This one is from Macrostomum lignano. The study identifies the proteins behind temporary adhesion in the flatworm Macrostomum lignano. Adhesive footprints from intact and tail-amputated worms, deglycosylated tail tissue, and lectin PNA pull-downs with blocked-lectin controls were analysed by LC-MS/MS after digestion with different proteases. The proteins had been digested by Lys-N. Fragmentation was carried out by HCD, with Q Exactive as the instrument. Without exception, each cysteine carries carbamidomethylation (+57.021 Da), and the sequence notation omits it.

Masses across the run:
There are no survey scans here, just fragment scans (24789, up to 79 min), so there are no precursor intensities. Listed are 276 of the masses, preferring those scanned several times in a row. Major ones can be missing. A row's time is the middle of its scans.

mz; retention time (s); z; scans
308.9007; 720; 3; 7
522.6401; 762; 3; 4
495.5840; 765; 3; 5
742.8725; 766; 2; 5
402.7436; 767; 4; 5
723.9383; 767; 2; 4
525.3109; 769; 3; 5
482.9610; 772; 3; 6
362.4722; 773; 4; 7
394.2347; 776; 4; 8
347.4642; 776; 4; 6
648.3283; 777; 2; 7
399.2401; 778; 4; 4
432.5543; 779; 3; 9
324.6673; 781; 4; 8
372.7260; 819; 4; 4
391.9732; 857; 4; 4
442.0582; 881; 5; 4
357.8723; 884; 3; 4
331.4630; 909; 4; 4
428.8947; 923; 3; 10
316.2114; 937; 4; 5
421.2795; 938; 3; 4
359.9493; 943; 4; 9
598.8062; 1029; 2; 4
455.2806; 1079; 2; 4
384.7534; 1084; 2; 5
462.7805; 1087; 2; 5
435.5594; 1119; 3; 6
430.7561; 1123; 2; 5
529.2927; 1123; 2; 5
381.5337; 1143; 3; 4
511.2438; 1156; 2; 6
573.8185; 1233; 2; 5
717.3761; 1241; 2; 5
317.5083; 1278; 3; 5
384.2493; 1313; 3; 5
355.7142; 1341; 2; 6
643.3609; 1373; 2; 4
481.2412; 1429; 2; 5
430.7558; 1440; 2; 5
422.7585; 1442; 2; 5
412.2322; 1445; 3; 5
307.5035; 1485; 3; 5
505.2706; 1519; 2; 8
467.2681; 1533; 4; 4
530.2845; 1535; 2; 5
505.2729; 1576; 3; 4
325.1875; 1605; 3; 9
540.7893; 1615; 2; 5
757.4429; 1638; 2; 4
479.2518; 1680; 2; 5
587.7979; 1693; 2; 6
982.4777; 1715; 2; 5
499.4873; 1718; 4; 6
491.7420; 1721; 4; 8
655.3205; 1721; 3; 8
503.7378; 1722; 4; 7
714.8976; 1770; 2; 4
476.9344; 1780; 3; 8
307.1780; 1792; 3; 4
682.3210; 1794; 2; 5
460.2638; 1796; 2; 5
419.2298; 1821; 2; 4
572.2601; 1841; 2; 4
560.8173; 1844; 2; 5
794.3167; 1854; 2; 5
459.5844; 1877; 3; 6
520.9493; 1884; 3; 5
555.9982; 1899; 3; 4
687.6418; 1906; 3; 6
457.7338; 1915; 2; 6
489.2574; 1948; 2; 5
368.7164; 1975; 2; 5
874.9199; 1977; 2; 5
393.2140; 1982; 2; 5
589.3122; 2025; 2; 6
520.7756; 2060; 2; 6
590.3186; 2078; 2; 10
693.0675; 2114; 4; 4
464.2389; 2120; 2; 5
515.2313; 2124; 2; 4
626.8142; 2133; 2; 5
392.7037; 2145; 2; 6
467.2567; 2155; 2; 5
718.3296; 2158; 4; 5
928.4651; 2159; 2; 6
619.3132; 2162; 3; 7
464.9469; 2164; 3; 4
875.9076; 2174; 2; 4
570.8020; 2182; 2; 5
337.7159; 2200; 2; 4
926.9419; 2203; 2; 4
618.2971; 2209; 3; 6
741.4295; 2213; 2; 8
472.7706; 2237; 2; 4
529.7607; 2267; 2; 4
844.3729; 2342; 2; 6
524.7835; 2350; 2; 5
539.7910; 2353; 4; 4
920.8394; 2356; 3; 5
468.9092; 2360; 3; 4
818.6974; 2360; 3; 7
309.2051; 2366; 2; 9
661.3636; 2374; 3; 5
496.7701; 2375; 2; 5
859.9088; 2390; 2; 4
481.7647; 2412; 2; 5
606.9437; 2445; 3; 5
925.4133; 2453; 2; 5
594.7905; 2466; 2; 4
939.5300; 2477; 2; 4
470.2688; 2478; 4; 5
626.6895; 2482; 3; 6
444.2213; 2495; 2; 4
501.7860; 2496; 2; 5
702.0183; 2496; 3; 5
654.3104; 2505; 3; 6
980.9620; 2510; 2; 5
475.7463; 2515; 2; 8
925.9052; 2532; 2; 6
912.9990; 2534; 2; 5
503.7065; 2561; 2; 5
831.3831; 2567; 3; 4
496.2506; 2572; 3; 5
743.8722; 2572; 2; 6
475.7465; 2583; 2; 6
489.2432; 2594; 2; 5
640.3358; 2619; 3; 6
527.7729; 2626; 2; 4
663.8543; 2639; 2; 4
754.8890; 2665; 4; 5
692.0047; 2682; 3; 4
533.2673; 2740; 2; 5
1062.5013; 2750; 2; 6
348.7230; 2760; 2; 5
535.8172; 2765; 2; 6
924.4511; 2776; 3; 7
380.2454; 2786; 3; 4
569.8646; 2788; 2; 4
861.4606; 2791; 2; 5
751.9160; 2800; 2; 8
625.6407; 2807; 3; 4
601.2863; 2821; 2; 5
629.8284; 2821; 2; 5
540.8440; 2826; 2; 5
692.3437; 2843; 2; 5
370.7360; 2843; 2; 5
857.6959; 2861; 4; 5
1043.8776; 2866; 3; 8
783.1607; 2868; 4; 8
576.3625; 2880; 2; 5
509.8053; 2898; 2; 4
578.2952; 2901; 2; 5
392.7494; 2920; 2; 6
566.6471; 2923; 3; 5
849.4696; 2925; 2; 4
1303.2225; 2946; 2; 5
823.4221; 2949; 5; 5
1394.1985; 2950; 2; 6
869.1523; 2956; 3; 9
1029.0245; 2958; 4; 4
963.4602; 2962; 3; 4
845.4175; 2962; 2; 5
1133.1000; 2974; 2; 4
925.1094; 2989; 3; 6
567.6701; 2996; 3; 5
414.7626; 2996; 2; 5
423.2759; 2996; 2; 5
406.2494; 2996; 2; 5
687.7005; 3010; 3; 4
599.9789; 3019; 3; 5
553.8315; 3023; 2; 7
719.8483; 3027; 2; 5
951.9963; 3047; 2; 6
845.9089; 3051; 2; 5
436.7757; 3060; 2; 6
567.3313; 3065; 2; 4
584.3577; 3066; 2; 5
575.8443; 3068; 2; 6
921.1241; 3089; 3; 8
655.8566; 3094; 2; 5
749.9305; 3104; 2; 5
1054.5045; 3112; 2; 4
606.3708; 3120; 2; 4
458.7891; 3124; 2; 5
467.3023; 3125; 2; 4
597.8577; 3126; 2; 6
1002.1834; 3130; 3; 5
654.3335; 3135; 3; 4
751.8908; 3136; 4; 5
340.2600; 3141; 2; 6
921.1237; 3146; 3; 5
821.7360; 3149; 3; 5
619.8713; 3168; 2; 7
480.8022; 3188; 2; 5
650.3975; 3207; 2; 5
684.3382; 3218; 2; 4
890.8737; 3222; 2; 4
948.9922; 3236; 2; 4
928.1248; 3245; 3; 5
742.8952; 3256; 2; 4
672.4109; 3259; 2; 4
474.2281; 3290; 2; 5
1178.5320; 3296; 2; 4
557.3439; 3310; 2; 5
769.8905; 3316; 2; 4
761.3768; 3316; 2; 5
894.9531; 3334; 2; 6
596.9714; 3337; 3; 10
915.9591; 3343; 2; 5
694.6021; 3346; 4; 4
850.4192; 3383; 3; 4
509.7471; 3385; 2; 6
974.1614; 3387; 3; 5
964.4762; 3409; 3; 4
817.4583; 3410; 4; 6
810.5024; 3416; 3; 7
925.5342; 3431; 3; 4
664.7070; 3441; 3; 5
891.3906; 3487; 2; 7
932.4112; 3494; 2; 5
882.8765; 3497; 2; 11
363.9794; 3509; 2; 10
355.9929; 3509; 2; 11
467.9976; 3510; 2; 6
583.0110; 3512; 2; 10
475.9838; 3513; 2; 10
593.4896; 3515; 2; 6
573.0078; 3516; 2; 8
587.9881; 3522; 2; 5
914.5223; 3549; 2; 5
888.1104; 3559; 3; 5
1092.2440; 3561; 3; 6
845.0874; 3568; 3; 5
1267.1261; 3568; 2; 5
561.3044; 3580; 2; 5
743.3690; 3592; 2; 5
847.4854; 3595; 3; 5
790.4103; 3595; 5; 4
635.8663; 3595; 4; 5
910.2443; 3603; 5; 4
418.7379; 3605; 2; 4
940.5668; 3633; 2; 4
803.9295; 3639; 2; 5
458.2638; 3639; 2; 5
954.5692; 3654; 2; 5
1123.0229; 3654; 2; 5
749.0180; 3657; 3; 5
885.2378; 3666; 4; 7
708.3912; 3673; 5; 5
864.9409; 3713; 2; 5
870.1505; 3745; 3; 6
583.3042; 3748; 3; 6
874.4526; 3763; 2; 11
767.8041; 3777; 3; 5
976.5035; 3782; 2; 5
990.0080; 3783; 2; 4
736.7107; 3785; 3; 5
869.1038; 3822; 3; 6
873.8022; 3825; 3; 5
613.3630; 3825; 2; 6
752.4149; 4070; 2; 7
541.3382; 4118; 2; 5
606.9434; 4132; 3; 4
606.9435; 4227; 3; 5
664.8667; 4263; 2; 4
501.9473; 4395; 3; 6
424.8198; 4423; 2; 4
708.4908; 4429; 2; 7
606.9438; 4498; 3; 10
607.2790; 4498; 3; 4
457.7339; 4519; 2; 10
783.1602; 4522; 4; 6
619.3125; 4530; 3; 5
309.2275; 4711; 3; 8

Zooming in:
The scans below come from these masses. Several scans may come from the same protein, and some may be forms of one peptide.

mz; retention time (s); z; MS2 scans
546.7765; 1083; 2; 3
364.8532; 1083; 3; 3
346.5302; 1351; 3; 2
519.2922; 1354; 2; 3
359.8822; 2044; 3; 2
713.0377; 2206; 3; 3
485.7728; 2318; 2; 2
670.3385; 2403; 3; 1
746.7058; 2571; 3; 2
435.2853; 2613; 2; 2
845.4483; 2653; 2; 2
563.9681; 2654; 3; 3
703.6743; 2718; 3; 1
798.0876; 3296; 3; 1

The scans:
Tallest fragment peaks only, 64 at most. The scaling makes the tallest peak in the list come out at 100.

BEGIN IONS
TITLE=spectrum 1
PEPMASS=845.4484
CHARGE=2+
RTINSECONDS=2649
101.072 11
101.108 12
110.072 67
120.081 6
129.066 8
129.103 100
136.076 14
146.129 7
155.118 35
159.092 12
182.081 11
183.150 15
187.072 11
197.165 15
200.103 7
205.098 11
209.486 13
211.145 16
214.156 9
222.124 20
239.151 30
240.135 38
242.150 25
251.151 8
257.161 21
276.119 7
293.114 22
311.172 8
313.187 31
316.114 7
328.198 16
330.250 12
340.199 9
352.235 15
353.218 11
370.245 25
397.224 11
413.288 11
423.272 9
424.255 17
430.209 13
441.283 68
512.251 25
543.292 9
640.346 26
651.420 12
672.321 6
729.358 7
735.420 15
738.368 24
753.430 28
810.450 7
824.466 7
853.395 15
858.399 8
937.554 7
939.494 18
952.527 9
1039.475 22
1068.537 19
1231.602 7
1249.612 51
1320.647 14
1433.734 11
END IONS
Peptide: KQLAPIWDKLGEEY [confident, 99%]
Source protein: Protein disulfide-isomerase (A0A1I8HRX2)
Ions assigned:
mz,ion
101.072,imm(Q)
101.108,a1
136.076,imm(Y)
159.092,imm(W)
182.081,y1
183.150,PI-CO internal
187.072,GE internal
211.145,PI internal
214.156,QL-CO internal
239.151,b2-H2O
240.135,b2-NH3
242.150,QL internal
257.161,b2
293.114,y2-H2O
313.187,QLA internal
316.114,GEE internal
352.235,b3-H2O
353.218,b3-NH3
370.245,b3
397.224,PIW internal
413.288,a4
423.272,b4-H2O
424.255,b4-NH3
430.209,WDK internal
441.283,b4
512.251,PIWD internal
543.292,IWDK internal
640.346,PIWDK internal
651.420,b6
738.368,y6
753.430,PIWDKL internal
853.395,y7
952.527,b8
1039.475,y8
1231.602,y10-H2O
1249.612,y10
1320.647,y11
1433.734,y12

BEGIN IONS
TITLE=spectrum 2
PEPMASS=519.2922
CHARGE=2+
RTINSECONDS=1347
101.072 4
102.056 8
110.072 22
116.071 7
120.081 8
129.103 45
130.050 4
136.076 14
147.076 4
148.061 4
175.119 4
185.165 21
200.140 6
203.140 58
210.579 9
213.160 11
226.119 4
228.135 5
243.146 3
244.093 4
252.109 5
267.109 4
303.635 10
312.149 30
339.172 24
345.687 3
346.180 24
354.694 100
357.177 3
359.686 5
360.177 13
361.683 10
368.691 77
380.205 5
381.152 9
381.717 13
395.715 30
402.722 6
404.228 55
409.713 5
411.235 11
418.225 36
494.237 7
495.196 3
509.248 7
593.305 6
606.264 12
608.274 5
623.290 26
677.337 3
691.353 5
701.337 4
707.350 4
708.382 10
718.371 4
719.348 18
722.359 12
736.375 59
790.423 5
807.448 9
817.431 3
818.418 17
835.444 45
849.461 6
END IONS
Peptide: KNHENIVIA [confident, 99%]
Source protein: Protein disulfide-isomerase (A0A1I8HRX2)
Ions assigned:
mz,ion
102.056,imm(E)
110.072,imm(H)
185.165,IV-CO internal
200.140,NI-CO internal
203.140,y2
213.160,IV internal
226.119,b2-NH3
228.135,NI internal
243.146,b2
244.093,EN internal
252.109,NH internal
267.109,HE internal
303.635,b5-NH3^2
312.149,b5^2
357.177,ENI internal
359.686,b6-H2O^2
360.177,b6-NH3^2
368.691,b6^2
380.205,b3
381.152,NHE internal
409.713,b7-NH3^2
418.225,b7^2
494.237,HENI internal
495.196,NHEN internal
509.248,b4
606.264,b5-NH3
623.290,b5
708.382,a6
718.371,b6-H2O
719.348,b6-NH3
736.375,b6
807.448,a7
817.431,b7-H2O
818.418,b7-NH3
835.444,b7

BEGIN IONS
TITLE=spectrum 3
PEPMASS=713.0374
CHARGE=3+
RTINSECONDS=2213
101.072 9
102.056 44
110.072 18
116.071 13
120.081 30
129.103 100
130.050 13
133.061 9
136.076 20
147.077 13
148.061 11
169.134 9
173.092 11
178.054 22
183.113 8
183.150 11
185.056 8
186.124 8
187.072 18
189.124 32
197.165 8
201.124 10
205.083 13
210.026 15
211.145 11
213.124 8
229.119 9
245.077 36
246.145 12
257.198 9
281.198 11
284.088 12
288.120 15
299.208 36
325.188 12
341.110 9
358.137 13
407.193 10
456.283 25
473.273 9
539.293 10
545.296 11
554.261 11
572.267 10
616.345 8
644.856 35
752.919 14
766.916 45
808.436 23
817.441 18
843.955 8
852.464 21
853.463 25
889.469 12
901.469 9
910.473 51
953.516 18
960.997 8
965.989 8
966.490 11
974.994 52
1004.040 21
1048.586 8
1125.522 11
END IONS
Peptide: KKTDGARIPYTGPFTADEVA [fairly confident, 90%]
Source protein: Protein disulfide-isomerase (A0A1I8HRX2)
Ions assigned:
mz,ion
102.056,imm(E)
120.081,imm(F)
129.103,b2^2
136.076,imm(Y)
173.092,TA internal
183.150,IP-CO internal
187.072,AD internal
189.124,y2
201.124,EV-CO internal
211.145,IP internal
229.119,EV internal
245.077,DE internal
257.198,b2
288.120,TAD internal
473.273,b4
616.345,b11^2
644.856,b12^2
766.916,b14^2
808.436,b15-H2O^2
817.441,b15^2
843.955,b16-H2O^2
901.469,b17-H2O^2
910.473,b17^2
965.989,b18-H2O^2
966.490,b18-NH3^2
974.994,b18^2

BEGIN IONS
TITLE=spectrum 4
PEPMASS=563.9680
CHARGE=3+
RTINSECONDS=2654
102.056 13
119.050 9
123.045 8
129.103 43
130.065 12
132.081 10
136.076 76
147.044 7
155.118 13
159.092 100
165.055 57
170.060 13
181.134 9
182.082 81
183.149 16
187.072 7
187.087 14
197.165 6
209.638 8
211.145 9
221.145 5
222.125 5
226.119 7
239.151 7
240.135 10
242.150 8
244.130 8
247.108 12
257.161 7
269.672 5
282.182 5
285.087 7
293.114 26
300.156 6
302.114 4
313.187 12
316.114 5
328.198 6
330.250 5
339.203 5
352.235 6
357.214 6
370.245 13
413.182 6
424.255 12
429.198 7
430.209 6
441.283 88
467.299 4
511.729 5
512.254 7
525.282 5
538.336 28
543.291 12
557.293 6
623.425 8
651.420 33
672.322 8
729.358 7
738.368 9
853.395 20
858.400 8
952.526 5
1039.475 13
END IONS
Same neutral mass as scan 1, in a different charge state and at about the same time. The peaks in common include scan 1's b3, b4, b6, b8, y1, y6, y7 and y8.
Peptide: KQLAPIWDKLGEEY [confident, 99%]
Source protein: Protein disulfide-isomerase (A0A1I8HRX2)
Ions assigned:
mz,ion
102.056,imm(E)
136.076,imm(Y)
159.092,imm(W)
182.082,y1
183.149,PI-CO internal
187.072,GE internal
211.145,PI internal
221.145,b4^2
239.151,b2-H2O
240.135,b2-NH3
242.150,QL internal
244.130,DK internal
257.161,b2
269.672,b5^2
282.182,LAP internal
293.114,y2-H2O
300.156,LGE internal
302.114,WD internal
313.187,QLA internal
316.114,GEE internal
352.235,b3-H2O
357.214,DKL internal
370.245,b3
424.255,b4-NH3
429.198,LGEE internal
430.209,WDK internal
441.283,b4
511.729,y8-NH3^2
512.254,PIWD internal
538.336,b5
543.291,IWDK internal
623.425,a6
651.420,b6
738.368,y6
853.395,y7
952.526,b8
1039.475,y8

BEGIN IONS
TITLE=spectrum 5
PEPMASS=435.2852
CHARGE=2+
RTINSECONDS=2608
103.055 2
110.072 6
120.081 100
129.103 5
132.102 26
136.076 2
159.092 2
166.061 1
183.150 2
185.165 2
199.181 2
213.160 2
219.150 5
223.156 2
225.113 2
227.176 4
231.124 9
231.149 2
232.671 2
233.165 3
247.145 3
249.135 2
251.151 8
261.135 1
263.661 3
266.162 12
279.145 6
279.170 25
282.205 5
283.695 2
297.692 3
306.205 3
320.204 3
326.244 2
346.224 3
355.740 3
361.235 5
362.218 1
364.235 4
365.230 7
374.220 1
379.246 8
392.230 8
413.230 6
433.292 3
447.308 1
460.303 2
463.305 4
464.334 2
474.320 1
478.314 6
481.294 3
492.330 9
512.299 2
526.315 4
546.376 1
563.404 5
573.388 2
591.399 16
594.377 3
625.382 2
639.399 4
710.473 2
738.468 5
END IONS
Peptide: KHLLVFL [confident, 99%]
Source protein: Protein disulfide-isomerase (A0A1I8HRX2)
Ions assigned:
mz,ion
110.072,imm(H)
120.081,imm(F)
132.102,y1
185.165,LV-CO internal
199.181,LL-CO internal
213.160,LV internal
219.150,VF-CO internal
223.156,HL-CO internal
227.176,LL internal
247.145,VF internal
249.135,b2-NH3
251.151,HL internal
266.162,b2
279.170,y2
326.244,LLV internal
361.235,b3-H2O
362.218,b3-NH3
364.235,HLL internal
379.246,b3
463.305,HLLV internal
464.334,a4
474.320,b4-H2O
492.330,b4
563.404,a5
573.388,b5-H2O
591.399,b5
710.473,a6
738.468,b6

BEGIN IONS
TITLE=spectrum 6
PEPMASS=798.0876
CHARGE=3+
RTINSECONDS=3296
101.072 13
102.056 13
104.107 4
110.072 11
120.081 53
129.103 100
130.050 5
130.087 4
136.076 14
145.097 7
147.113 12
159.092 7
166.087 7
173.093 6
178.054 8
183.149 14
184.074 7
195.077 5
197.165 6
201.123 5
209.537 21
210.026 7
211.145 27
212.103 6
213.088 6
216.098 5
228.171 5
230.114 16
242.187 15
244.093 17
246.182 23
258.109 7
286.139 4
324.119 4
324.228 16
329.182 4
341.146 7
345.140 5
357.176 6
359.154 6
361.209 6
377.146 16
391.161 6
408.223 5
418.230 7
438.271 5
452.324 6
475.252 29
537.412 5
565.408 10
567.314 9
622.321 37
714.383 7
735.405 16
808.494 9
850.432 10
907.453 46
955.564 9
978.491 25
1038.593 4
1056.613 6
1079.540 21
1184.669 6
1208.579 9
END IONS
Peptide: KLPLINEFTQETAGDIFGGDVK [confident, 99%]
Source protein: Protein disulfide-isomerase (A0A1I8HRX2)
Ions assigned:
mz,ion
101.072,imm(Q)
102.056,imm(E)
120.081,imm(F)
129.103,y1-H2O
130.087,y1-NH3
145.097,TA-CO internal
147.113,y1
173.093,TA internal
183.149,LP-CO internal
211.145,LP internal
212.103,TQ-H2O internal
216.098,NE-CO internal
228.171,y2-H2O
230.114,TQ internal
242.187,b2
244.093,NE internal
246.182,y2
258.109,QE internal
286.139,GDI internal
324.228,LPL internal
341.146,TQE-H2O internal
345.140,TAGD internal
357.176,INE internal
359.154,TQE internal
361.209,y3
377.146,FGGD internal
391.161,NEF internal
418.230,y4
438.271,PLIN internal
452.324,b4
475.252,y5
537.412,a5
565.408,b5
567.314,PLINE internal
622.321,y6
714.383,PLINEF internal
735.405,y7
808.494,b7
850.432,y8
907.453,y9
955.564,b8
978.491,y10
1038.593,b9-H2O
1056.613,b9
1079.540,y11
1184.669,b10
1208.579,y12

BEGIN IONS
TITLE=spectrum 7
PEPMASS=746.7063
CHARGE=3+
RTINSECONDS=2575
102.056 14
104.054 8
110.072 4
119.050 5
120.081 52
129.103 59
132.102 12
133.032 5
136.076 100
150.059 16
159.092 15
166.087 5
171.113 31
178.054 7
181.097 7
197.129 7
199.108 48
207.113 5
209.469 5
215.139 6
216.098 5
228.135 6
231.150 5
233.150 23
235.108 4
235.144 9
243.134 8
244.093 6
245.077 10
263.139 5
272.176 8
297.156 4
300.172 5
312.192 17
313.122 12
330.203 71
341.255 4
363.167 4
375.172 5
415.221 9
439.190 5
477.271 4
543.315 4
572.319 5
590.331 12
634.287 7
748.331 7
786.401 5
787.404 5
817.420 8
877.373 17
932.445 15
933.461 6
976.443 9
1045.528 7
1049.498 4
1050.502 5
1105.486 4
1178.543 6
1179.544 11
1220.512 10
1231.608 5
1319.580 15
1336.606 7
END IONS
Peptide: KMDSTANEVEDVKVQSFPTI [confident, 99%]
Source protein: Protein disulfide-isomerase (A0A1I8HRX2)
Ions assigned:
mz,ion
102.056,imm(E)
104.054,imm(M)
120.081,imm(F)
132.102,y1
215.139,y2-H2O
233.150,y2
312.192,y3-H2O
330.203,y3
363.167,QSF internal
375.172,b3
439.190,b8^2
477.271,y4
634.287,b6
748.331,b7
877.373,b8
976.443,b9
1105.486,b10
1220.512,b11
1319.580,b12

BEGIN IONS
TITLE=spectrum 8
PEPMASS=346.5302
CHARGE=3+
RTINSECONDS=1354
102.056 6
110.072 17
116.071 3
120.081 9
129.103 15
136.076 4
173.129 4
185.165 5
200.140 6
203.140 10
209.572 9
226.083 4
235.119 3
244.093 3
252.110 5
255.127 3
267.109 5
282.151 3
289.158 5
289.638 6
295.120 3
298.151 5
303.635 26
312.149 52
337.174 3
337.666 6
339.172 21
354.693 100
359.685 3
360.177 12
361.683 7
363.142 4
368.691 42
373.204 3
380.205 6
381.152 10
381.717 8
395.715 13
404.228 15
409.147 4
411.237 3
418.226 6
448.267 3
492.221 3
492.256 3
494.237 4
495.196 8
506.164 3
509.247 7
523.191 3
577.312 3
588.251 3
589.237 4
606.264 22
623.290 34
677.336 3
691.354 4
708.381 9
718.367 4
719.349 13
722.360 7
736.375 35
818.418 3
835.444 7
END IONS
The same neutral mass as scan 2, in a different charge state and at about the same time. Recurring here: scan 2's b4, b5, b5^2, b6, b6^2, b7, b7^2 and y2.
Peptide: KNHENIVIA [confident, 99%]
Source protein: Protein disulfide-isomerase (A0A1I8HRX2)
Ions assigned:
mz,ion
102.056,imm(E)
110.072,imm(H)
203.140,y2
226.083,EN-H2O internal
244.093,EN internal
252.110,NH internal
255.127,b4^2
267.109,HE internal
303.635,b5-NH3^2
312.149,b5^2
359.685,b6-H2O^2
360.177,b6-NH3^2
363.142,NHE-H2O internal
368.691,b6^2
380.205,b3
381.152,NHE internal
418.226,b7^2
492.221,b4-NH3
494.237,HENI internal
495.196,NHEN internal
509.247,b4
606.264,b5-NH3
623.290,b5
708.381,a6
718.367,b6-H2O
719.349,b6-NH3
736.375,b6
818.418,b7-NH3
835.444,b7

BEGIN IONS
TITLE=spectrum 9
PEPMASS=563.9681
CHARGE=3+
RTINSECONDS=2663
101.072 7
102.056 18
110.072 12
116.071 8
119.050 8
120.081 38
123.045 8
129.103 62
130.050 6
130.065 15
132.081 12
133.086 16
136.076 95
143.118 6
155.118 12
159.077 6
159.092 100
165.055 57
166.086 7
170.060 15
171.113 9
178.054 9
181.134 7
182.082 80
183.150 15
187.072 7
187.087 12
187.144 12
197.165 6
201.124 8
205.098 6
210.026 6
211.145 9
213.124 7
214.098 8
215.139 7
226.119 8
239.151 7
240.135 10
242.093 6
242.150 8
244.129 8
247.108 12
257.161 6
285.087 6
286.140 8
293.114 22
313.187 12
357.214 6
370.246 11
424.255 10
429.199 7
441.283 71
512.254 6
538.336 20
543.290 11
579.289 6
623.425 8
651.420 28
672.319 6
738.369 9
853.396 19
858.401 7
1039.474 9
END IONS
Same neutral mass as scan 1, at another charge and at about the same time. Shared peaks include scan 1's b2, b3, b4, b6, y1, y6, y7 and y8.
Peptide: KQLAPIWDKLGEEY [confident, 99%]
Source protein: Protein disulfide-isomerase (A0A1I8HRX2)
Ions assigned:
mz,ion
101.072,imm(Q)
102.056,imm(E)
136.076,imm(Y)
143.118,LG-CO internal
159.077,GE-CO internal
159.092,imm(W)
171.113,LG internal
182.082,y1
183.150,PI-CO internal
187.072,GE internal
211.145,PI internal
239.151,b2-H2O
240.135,b2-NH3
242.150,QL internal
244.129,DK internal
257.161,b2
293.114,y2-H2O
313.187,QLA internal
357.214,DKL internal
370.246,b3
424.255,b4-NH3
429.199,LGEE internal
441.283,b4
512.254,PIWD internal
538.336,b5
543.290,IWDK internal
623.425,a6
651.420,b6
738.369,y6
853.396,y7
1039.474,y8

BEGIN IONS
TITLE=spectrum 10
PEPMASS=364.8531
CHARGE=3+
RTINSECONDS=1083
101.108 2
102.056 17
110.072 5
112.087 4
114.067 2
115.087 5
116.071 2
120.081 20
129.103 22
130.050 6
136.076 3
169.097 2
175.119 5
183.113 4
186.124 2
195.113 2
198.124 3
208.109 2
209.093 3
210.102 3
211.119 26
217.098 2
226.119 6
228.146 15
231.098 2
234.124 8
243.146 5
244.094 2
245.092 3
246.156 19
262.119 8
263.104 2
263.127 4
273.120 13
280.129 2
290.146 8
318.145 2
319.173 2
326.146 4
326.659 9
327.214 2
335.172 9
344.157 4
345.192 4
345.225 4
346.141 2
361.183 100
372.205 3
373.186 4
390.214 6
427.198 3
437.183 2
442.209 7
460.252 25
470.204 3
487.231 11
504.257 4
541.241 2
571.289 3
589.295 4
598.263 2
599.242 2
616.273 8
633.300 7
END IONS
Peptide: KNFNEVARD [confident, 99%]
Source protein: Protein disulfide-isomerase (A0A1I8HRX2)
Ions assigned:
mz,ion
101.108,a1
102.056,imm(E)
112.087,imm(R-NH3)
120.081,imm(F)
226.119,b2-NH3
228.146,AR internal
234.124,NF-CO internal
243.146,b2
244.094,NE internal
262.119,NF internal
273.120,y2-NH3
290.146,y2
327.214,VAR internal
344.157,y3-NH3
361.183,y3
372.205,b3-H2O
373.186,b3-NH3
390.214,b3
460.252,y4
487.231,b4-NH3
504.257,b4
571.289,y5-H2O
589.295,y5
616.273,b5-NH3
633.300,b5

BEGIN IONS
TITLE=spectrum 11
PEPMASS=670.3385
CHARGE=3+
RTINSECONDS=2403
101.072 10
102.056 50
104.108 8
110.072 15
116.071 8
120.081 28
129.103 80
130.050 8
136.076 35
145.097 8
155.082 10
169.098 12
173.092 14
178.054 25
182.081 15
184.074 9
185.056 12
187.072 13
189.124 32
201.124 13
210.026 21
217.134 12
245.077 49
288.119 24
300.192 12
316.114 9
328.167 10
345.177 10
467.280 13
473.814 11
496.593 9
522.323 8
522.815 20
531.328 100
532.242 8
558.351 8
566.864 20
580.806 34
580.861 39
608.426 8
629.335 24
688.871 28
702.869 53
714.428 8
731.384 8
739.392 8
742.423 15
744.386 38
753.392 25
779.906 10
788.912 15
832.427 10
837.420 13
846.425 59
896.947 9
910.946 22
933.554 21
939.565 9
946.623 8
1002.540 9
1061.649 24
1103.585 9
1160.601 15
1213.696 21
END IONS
Compared with scan 3, this peptide measures about 128.10 Da lighter. The peaks in common include scan 3's y2. Moved by the same mass, divided by the ion's charge: that scan's b4 to 345.177 (b3 here), b12^2 to 580.806 (b11^2 here), b14^2 to 702.869 (b13^2 here), b15^2 to 753.392 (b14^2 here), b17^2 to 846.425 (b16^2 here).
Peptide: KTDGARIPYTGPFTADEVA [confident, 99%]
Source protein: Protein disulfide-isomerase (A0A1I8HRX2)
Ions assigned:
mz,ion
102.056,imm(E)
120.081,imm(F)
136.076,imm(Y)
173.092,b3^2
189.124,y2
288.119,TAD internal
316.114,ADE internal
345.177,b3
532.242,PFTAD internal
580.806,b11^2
629.335,b6
702.869,b13^2
714.428,a7
742.423,b7
744.386,b14-H2O^2
753.392,b14^2
779.906,b15-H2O^2
788.912,b15^2
837.420,b16-H2O^2
846.425,b16^2
910.946,b17^2
1002.540,b9
1103.585,b10
1160.601,b11

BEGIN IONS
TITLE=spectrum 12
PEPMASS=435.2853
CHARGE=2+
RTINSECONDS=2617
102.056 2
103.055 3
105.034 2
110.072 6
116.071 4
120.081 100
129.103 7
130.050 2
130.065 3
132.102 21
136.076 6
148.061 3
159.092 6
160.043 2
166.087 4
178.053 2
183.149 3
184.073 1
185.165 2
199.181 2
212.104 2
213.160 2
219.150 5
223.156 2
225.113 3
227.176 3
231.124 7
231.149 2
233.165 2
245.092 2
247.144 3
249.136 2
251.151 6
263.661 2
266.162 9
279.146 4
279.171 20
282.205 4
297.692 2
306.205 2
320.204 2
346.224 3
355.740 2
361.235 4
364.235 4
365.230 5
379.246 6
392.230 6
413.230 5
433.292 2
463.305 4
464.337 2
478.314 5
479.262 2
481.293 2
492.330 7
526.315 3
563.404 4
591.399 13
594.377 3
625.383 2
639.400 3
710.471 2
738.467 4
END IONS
The same precursor as scan 5 and at about the same time. The peaks in common include that scan's b2, b3, b4, b5, b6, y1 and y2.
Peptide: KHLLVFL [confident, 99%]
Source protein: Protein disulfide-isomerase (A0A1I8HRX2)
Ions assigned:
mz,ion
110.072,imm(H)
120.081,imm(F)
132.102,y1
185.165,LV-CO internal
199.181,LL-CO internal
213.160,LV internal
219.150,VF-CO internal
223.156,HL-CO internal
227.176,LL internal
247.144,VF internal
249.136,b2-NH3
251.151,HL internal
266.162,b2
279.171,y2
361.235,b3-H2O
364.235,HLL internal
379.246,b3
463.305,HLLV internal
464.337,a4
492.330,b4
563.404,a5
591.399,b5
710.471,a6
738.467,b6

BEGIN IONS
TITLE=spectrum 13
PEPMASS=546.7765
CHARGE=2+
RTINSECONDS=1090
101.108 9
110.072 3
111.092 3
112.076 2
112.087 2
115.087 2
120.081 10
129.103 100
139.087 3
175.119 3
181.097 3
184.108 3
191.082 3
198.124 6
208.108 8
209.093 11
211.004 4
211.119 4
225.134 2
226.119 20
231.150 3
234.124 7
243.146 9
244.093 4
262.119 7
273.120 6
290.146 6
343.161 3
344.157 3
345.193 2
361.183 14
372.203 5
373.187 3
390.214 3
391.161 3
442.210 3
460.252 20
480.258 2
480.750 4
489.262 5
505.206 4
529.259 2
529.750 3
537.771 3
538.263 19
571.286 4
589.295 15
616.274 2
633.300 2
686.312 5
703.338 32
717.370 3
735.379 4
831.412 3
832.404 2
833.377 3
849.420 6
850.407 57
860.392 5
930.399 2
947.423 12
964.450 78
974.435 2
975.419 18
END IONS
Same neutral mass as scan 10, in a different charge state and at about the same time. Recurring here: that scan's b2, b3, b5, y2, y3, y4 and y5.
Peptide: KNFNEVARD [confident, 99%]
Source protein: Protein disulfide-isomerase (A0A1I8HRX2)
Ions assigned:
mz,ion
101.108,a1
112.087,imm(R-NH3)
120.081,imm(F)
225.134,b2-H2O
226.119,b2-NH3
234.124,NF-CO internal
243.146,b2
244.093,NE internal
262.119,NF internal
273.120,y2-NH3
290.146,y2
343.161,NEV internal
344.157,y3-NH3
361.183,y3
372.203,b3-H2O
373.187,b3-NH3
390.214,b3
391.161,FNE internal
460.252,y4
480.258,b8^2
505.206,NFNE internal
537.771,p-H2O^2
538.263,p-NH3^2
571.286,y5-H2O
589.295,y5
616.274,b5-NH3
633.300,b5
686.312,y6-NH3
703.338,y6
832.404,y7-H2O
833.377,y7-NH3
850.407,y7
947.423,y8-NH3
964.450,y8

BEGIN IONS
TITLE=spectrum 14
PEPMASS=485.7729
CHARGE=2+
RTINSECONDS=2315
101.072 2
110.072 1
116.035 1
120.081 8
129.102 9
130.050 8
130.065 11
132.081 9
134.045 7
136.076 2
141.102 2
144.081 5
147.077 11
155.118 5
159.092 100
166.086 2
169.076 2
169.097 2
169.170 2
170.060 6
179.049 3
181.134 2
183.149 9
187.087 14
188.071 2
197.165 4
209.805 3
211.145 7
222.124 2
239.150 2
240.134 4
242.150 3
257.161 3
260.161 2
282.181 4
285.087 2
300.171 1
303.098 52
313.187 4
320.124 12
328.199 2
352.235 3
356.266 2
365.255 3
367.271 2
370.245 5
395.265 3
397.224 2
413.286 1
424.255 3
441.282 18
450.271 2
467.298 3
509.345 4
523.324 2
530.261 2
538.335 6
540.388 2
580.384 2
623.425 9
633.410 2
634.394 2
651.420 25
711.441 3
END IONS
Relative to scan 4, the neutral mass is about 719.35 Da lighter. Shared peaks include that scan's b2, b3, b4, b5 and b6. Moved by the same mass: scan 4's y7 to 134.045 (y1 here), y8 to 320.124 (y2 here).
Peptide: KQLAPIWD [confident, 99%]
Source protein: Protein disulfide-isomerase (A0A1I8HRX2)
Ions assigned:
mz,ion
101.072,imm(Q)
116.035,y1-H2O
134.045,y1
141.102,AP-CO internal
159.092,imm(W)
169.097,AP internal
183.149,PI-CO internal
211.145,PI internal
239.150,b2-H2O
240.134,b2-NH3
242.150,QL internal
257.161,b2
282.181,LAP internal
300.171,IW internal
313.187,QLA internal
320.124,y2
352.235,b3-H2O
370.245,b3
395.265,LAPI internal
397.224,PIW internal
413.286,a4
424.255,b4-NH3
441.282,b4
530.261,y4
538.335,b5
623.425,a6
633.410,b6-H2O
634.394,b6-NH3
651.420,b6

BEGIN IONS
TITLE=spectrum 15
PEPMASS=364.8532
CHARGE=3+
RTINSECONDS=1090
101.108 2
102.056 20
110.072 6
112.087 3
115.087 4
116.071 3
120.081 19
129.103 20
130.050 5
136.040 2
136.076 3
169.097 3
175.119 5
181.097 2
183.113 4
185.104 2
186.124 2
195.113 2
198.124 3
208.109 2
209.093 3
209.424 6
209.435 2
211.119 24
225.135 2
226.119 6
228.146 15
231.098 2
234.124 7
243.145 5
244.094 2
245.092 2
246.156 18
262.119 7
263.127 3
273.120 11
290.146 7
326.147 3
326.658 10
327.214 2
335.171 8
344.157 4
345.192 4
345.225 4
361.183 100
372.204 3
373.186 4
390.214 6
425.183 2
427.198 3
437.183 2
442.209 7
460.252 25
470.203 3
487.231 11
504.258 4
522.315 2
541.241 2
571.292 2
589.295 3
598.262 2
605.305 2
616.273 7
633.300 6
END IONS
Same precursor as scan 10 and at about the same time. Recurring here: scan 10's b2, b3, b4, b5, y2, y3, y4 and y5.
Peptide: KNFNEVARD [confident, 99%]
Source protein: Protein disulfide-isomerase (A0A1I8HRX2)
Ions assigned:
mz,ion
101.108,a1
102.056,imm(E)
112.087,imm(R-NH3)
120.081,imm(F)
181.097,y3^2
225.135,b2-H2O
226.119,b2-NH3
228.146,AR internal
234.124,NF-CO internal
243.145,b2
244.094,NE internal
262.119,NF internal
273.120,y2-NH3
290.146,y2
327.214,VAR internal
344.157,y3-NH3
361.183,y3
372.204,b3-H2O
373.186,b3-NH3
390.214,b3
460.252,y4
487.231,b4-NH3
504.258,b4
589.295,y5
605.305,a5
616.273,b5-NH3
633.300,b5

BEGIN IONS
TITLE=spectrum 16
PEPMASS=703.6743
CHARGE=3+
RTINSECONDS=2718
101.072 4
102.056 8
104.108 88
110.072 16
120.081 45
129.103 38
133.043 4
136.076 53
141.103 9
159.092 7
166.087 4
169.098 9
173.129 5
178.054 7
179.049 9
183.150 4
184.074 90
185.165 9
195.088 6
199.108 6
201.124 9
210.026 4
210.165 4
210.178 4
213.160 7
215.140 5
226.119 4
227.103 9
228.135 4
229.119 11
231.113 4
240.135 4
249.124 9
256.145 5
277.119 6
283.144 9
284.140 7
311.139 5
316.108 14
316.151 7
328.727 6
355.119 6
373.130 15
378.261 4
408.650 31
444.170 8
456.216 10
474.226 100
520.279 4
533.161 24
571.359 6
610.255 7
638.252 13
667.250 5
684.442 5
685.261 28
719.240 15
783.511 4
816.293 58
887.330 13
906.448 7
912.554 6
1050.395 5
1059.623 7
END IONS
Peptide: KTKNVLVEFYAPWCGHC [confident, 99%]
Source protein: Protein disulfide-isomerase (A0A1I8HRX2)
Ions assigned:
mz,ion
102.056,imm(E)
110.072,imm(H)
120.081,imm(F)
133.043,imm(C(cam))
136.076,imm(Y)
159.092,imm(W)
179.049,y1
228.135,b4-NH3^2
316.108,y2
355.119,y3-H2O
373.130,y3
408.650,y6^2
444.170,y7^2
533.161,y4
571.359,b5
638.252,PWCGH internal
684.442,b6
719.240,y5
783.511,b7
816.293,y6
887.330,y7
912.554,b8
1050.395,y8
1059.623,b9

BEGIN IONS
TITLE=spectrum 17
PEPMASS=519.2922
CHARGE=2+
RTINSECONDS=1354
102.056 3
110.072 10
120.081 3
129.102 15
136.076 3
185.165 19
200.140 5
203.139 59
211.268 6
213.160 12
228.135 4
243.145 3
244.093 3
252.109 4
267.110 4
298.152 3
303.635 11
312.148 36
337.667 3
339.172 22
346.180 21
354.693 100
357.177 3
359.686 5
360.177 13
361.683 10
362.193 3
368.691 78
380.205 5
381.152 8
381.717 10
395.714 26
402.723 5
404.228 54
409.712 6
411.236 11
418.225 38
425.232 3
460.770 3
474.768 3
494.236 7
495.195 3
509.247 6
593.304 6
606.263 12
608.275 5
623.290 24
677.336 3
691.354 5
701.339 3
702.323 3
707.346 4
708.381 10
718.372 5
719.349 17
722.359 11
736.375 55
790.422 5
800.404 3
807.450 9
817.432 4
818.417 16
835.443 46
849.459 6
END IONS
Same precursor as scan 2 and at about the same time. Recurring here: that scan's b4, b5, b5^2, b6, b6^2, b7, b7^2 and y2.
Peptide: KNHENIVIA [confident, 99%]
Source protein: Protein disulfide-isomerase (A0A1I8HRX2)
Ions assigned:
mz,ion
102.056,imm(E)
110.072,imm(H)
185.165,IV-CO internal
200.140,NI-CO internal
203.139,y2
213.160,IV internal
228.135,NI internal
243.145,b2
244.093,EN internal
252.109,NH internal
267.110,HE internal
303.635,b5-NH3^2
312.148,b5^2
357.177,ENI internal
359.686,b6-H2O^2
360.177,b6-NH3^2
362.193,b3-H2O
368.691,b6^2
380.205,b3
381.152,NHE internal
409.712,b7-NH3^2
418.225,b7^2
474.768,b8^2
494.236,HENI internal
495.195,NHEN internal
509.247,b4
606.263,b5-NH3
623.290,b5
708.381,a6
719.349,b6-NH3
736.375,b6
807.450,a7
817.432,b7-H2O
818.417,b7-NH3
835.443,b7

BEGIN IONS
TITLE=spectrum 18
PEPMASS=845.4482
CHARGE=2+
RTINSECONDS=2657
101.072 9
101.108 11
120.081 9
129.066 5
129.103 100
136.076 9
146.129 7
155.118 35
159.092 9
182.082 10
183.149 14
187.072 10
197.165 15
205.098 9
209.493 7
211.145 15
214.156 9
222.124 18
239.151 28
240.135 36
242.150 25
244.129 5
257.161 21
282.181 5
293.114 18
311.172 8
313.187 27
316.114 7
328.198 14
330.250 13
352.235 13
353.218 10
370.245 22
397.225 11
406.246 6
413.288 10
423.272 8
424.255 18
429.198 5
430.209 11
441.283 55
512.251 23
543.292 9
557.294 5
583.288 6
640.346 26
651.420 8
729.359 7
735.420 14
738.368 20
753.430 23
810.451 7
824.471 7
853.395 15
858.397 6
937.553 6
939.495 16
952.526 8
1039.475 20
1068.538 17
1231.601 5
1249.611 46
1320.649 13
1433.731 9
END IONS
Same neutral mass as scan 4, at another charge and at about the same time. The peaks in common include scan 4's b3, b4, b6, b8, y1, y6, y7 and y8.
Peptide: KQLAPIWDKLGEEY [confident, 99%]
Source protein: Protein disulfide-isomerase (A0A1I8HRX2)
Ions assigned:
mz,ion
101.072,imm(Q)
101.108,a1
136.076,imm(Y)
159.092,imm(W)
182.082,y1
183.149,PI-CO internal
187.072,GE internal
211.145,PI internal
214.156,QL-CO internal
239.151,b2-H2O
240.135,b2-NH3
242.150,QL internal
244.129,DK internal
257.161,b2
282.181,LAP internal
293.114,y2-H2O
313.187,QLA internal
316.114,GEE internal
352.235,b3-H2O
353.218,b3-NH3
370.245,b3
397.225,PIW internal
413.288,a4
423.272,b4-H2O
424.255,b4-NH3
429.198,LGEE internal
430.209,WDK internal
441.283,b4
512.251,PIWD internal
543.292,IWDK internal
640.346,PIWDK internal
651.420,b6
738.368,y6
753.430,PIWDKL internal
853.395,y7
952.526,b8
1039.475,y8
1231.601,y10-H2O
1249.611,y10
1320.649,y11
1433.731,y12

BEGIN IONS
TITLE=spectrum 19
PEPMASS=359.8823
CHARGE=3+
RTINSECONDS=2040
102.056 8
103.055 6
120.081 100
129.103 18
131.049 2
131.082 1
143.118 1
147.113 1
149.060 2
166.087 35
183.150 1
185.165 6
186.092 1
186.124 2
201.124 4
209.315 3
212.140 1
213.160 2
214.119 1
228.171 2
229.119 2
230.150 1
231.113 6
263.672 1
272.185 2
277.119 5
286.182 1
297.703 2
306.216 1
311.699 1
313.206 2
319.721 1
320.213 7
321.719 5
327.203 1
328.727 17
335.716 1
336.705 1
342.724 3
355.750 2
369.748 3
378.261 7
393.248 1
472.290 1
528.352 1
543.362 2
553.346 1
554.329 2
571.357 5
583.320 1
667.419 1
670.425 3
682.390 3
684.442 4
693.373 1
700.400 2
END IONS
Peptide: KTKNVLVEF [confident, 99%]
Source protein: Protein disulfide-isomerase (A0A1I8HRX2)
Ions assigned:
mz,ion
102.056,imm(E)
120.081,imm(F)
166.087,y1
185.165,VL-CO internal
186.124,NV-CO internal
201.124,VE-CO internal
212.140,b2-H2O
213.160,VL internal
214.119,NV internal
229.119,VE internal
230.150,b2
277.119,y2-H2O
286.182,b5^2
327.203,NVL internal
342.724,b6^2
472.290,b4
543.362,a5
553.346,b5-H2O
554.329,b5-NH3
571.357,b5
667.419,b6-NH3
684.442,b6

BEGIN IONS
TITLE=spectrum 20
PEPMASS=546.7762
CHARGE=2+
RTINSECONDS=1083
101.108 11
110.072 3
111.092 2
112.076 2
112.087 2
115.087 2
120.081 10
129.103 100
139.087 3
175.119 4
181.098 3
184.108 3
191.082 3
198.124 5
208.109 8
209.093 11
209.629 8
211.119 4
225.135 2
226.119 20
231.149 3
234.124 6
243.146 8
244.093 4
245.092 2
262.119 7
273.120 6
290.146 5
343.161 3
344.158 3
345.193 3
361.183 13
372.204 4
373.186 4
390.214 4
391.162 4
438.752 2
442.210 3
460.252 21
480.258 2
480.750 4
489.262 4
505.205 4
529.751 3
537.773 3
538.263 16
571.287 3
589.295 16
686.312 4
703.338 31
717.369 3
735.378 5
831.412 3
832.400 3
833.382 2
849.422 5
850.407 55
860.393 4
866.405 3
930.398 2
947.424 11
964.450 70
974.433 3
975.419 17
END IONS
The same neutral mass as scan 15, in a different charge state and at about the same time. Recurring here: scan 15's b2, b3, y2, y3, y4 and y5.
Peptide: KNFNEVARD [confident, 99%]
Source protein: Protein disulfide-isomerase (A0A1I8HRX2)
Ions assigned:
mz,ion
101.108,a1
112.087,imm(R-NH3)
120.081,imm(F)
225.135,b2-H2O
226.119,b2-NH3
234.124,NF-CO internal
243.146,b2
244.093,NE internal
262.119,NF internal
273.120,y2-NH3
290.146,y2
343.161,NEV internal
344.158,y3-NH3
361.183,y3
372.204,b3-H2O
373.186,b3-NH3
390.214,b3
391.162,FNE internal
460.252,y4
480.258,b8^2
505.205,NFNE internal
537.773,p-H2O^2
538.263,p-NH3^2
571.287,y5-H2O
589.295,y5
686.312,y6-NH3
703.338,y6
832.400,y7-H2O
833.382,y7-NH3
850.407,y7
947.424,y8-NH3
964.450,y8

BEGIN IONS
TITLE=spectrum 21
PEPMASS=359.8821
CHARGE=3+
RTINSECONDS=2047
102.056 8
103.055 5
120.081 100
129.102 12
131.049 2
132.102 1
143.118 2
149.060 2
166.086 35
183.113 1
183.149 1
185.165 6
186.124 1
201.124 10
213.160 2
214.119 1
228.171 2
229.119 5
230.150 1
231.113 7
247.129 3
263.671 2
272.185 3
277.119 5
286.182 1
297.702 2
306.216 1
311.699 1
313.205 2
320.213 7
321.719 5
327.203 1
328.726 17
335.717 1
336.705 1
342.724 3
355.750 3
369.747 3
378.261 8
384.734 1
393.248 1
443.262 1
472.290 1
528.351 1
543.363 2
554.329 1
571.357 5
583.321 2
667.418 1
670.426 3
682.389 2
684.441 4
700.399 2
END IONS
Same precursor as scan 19 and at about the same time. Shared peaks include that scan's b2, b4, b5, b5^2, b6, b6^2 and y1.
Peptide: KTKNVLVEF [confident, 99%]
Source protein: Protein disulfide-isomerase (A0A1I8HRX2)
Ions assigned:
mz,ion
102.056,imm(E)
120.081,imm(F)
166.086,y1
185.165,VL-CO internal
186.124,NV-CO internal
201.124,VE-CO internal
213.160,VL internal
214.119,NV internal
229.119,VE internal
230.150,b2
277.119,y2-H2O
286.182,b5^2
327.203,NVL internal
342.724,b6^2
443.262,TKNV internal
472.290,b4
543.363,a5
554.329,b5-NH3
571.357,b5
667.418,b6-NH3
684.441,b6

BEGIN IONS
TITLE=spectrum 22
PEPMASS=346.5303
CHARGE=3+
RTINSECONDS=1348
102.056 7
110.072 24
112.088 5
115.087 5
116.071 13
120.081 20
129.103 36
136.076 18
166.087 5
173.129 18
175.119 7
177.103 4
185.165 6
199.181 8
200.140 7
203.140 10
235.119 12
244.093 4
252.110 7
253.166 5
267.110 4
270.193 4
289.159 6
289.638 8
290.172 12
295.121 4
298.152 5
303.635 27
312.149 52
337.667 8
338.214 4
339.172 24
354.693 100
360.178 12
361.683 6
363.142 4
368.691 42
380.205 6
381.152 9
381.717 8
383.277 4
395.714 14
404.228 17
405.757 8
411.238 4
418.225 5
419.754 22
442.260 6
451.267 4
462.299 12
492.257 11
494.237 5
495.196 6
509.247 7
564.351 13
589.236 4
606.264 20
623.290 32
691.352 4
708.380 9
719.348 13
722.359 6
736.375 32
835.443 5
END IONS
The same precursor as scan 8 and at about the same time. Shared peaks include that scan's b4, b5, b5^2, b6, b6^2, b7, b7^2 and y2.
Peptide: KNHENIVIA [confident, 99%]
Source protein: Protein disulfide-isomerase (A0A1I8HRX2)
Ions assigned:
mz,ion
102.056,imm(E)
110.072,imm(H)
203.140,y2
303.635,b5-NH3^2
312.149,b5^2
360.178,b6-NH3^2
363.142,NHE-H2O internal
368.691,b6^2
380.205,b3
381.152,NHE internal
418.225,b7^2
494.237,HENI internal
495.196,NHEN internal
509.247,b4
606.264,b5-NH3
623.290,b5
708.380,a6
719.348,b6-NH3
736.375,b6
835.443,b7

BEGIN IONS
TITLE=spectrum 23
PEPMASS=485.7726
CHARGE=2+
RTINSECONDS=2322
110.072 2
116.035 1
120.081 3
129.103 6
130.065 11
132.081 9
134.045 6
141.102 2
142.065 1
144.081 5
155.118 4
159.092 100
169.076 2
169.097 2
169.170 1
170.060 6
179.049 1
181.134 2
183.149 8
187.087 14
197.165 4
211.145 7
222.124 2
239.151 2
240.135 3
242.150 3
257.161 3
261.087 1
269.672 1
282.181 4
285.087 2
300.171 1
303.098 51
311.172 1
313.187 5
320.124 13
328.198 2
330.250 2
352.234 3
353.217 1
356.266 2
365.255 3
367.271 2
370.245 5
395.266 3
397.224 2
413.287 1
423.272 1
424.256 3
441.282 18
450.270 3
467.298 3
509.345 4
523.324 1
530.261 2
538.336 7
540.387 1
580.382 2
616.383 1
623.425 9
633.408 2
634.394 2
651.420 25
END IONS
Same precursor as scan 14 and at about the same time. The peaks in common include that scan's b2, b3, b4, b5, b6, y1, y2 and y4.
Peptide: KQLAPIWD [confident, 99%]
Source protein: Protein disulfide-isomerase (A0A1I8HRX2)
Ions assigned:
mz,ion
116.035,y1-H2O
134.045,y1
141.102,AP-CO internal
159.092,imm(W)
169.097,AP internal
183.149,PI-CO internal
211.145,PI internal
239.151,b2-H2O
240.135,b2-NH3
242.150,QL internal
257.161,b2
269.672,b5^2
282.181,LAP internal
300.171,IW internal
313.187,QLA internal
320.124,y2
352.234,b3-H2O
353.217,b3-NH3
370.245,b3
395.266,LAPI internal
397.224,PIW internal
413.287,a4
423.272,b4-H2O
424.256,b4-NH3
441.282,b4
530.261,y4
538.336,b5
623.425,a6
633.408,b6-H2O
634.394,b6-NH3
651.420,b6

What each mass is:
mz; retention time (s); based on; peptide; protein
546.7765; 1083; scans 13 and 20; KNFNEVARD; Protein disulfide-isomerase (A0A1I8HRX2)
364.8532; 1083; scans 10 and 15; KNFNEVARD; Protein disulfide-isomerase (A0A1I8HRX2)
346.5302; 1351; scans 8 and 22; KNHENIVIA; Protein disulfide-isomerase (A0A1I8HRX2)
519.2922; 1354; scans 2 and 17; KNHENIVIA; Protein disulfide-isomerase (A0A1I8HRX2)
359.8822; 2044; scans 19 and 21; KTKNVLVEF; Protein disulfide-isomerase (A0A1I8HRX2)
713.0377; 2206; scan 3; KKTDGARIPYTGPFTADEVA; Protein disulfide-isomerase (A0A1I8HRX2)
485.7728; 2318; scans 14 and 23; KQLAPIWD; Protein disulfide-isomerase (A0A1I8HRX2)
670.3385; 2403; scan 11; KTDGARIPYTGPFTADEVA; Protein disulfide-isomerase (A0A1I8HRX2)
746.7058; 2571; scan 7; KMDSTANEVEDVKVQSFPTI; Protein disulfide-isomerase (A0A1I8HRX2)
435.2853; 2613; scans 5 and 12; KHLLVFL; Protein disulfide-isomerase (A0A1I8HRX2)
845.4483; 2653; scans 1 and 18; KQLAPIWDKLGEEY; Protein disulfide-isomerase (A0A1I8HRX2)
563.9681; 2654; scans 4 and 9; KQLAPIWDKLGEEY; Protein disulfide-isomerase (A0A1I8HRX2)
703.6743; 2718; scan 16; KTKNVLVEFYAPWCGHC; Protein disulfide-isomerase (A0A1I8HRX2)
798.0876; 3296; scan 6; KLPLINEFTQETAGDIFGGDVK; Protein disulfide-isomerase (A0A1I8HRX2)

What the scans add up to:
- Scans 1, 2, 3, 4, 5, 6, 7, 8, 9, 10, 11, 12, 13, 14, 15, 16, 17, 18, 19, 20, 21, 22 and 23: 11 peptides of Protein disulfide-isomerase (A0A1I8HRX2). These scans cover residues 207-226, 233-261 and 376-444 of its 493 residues.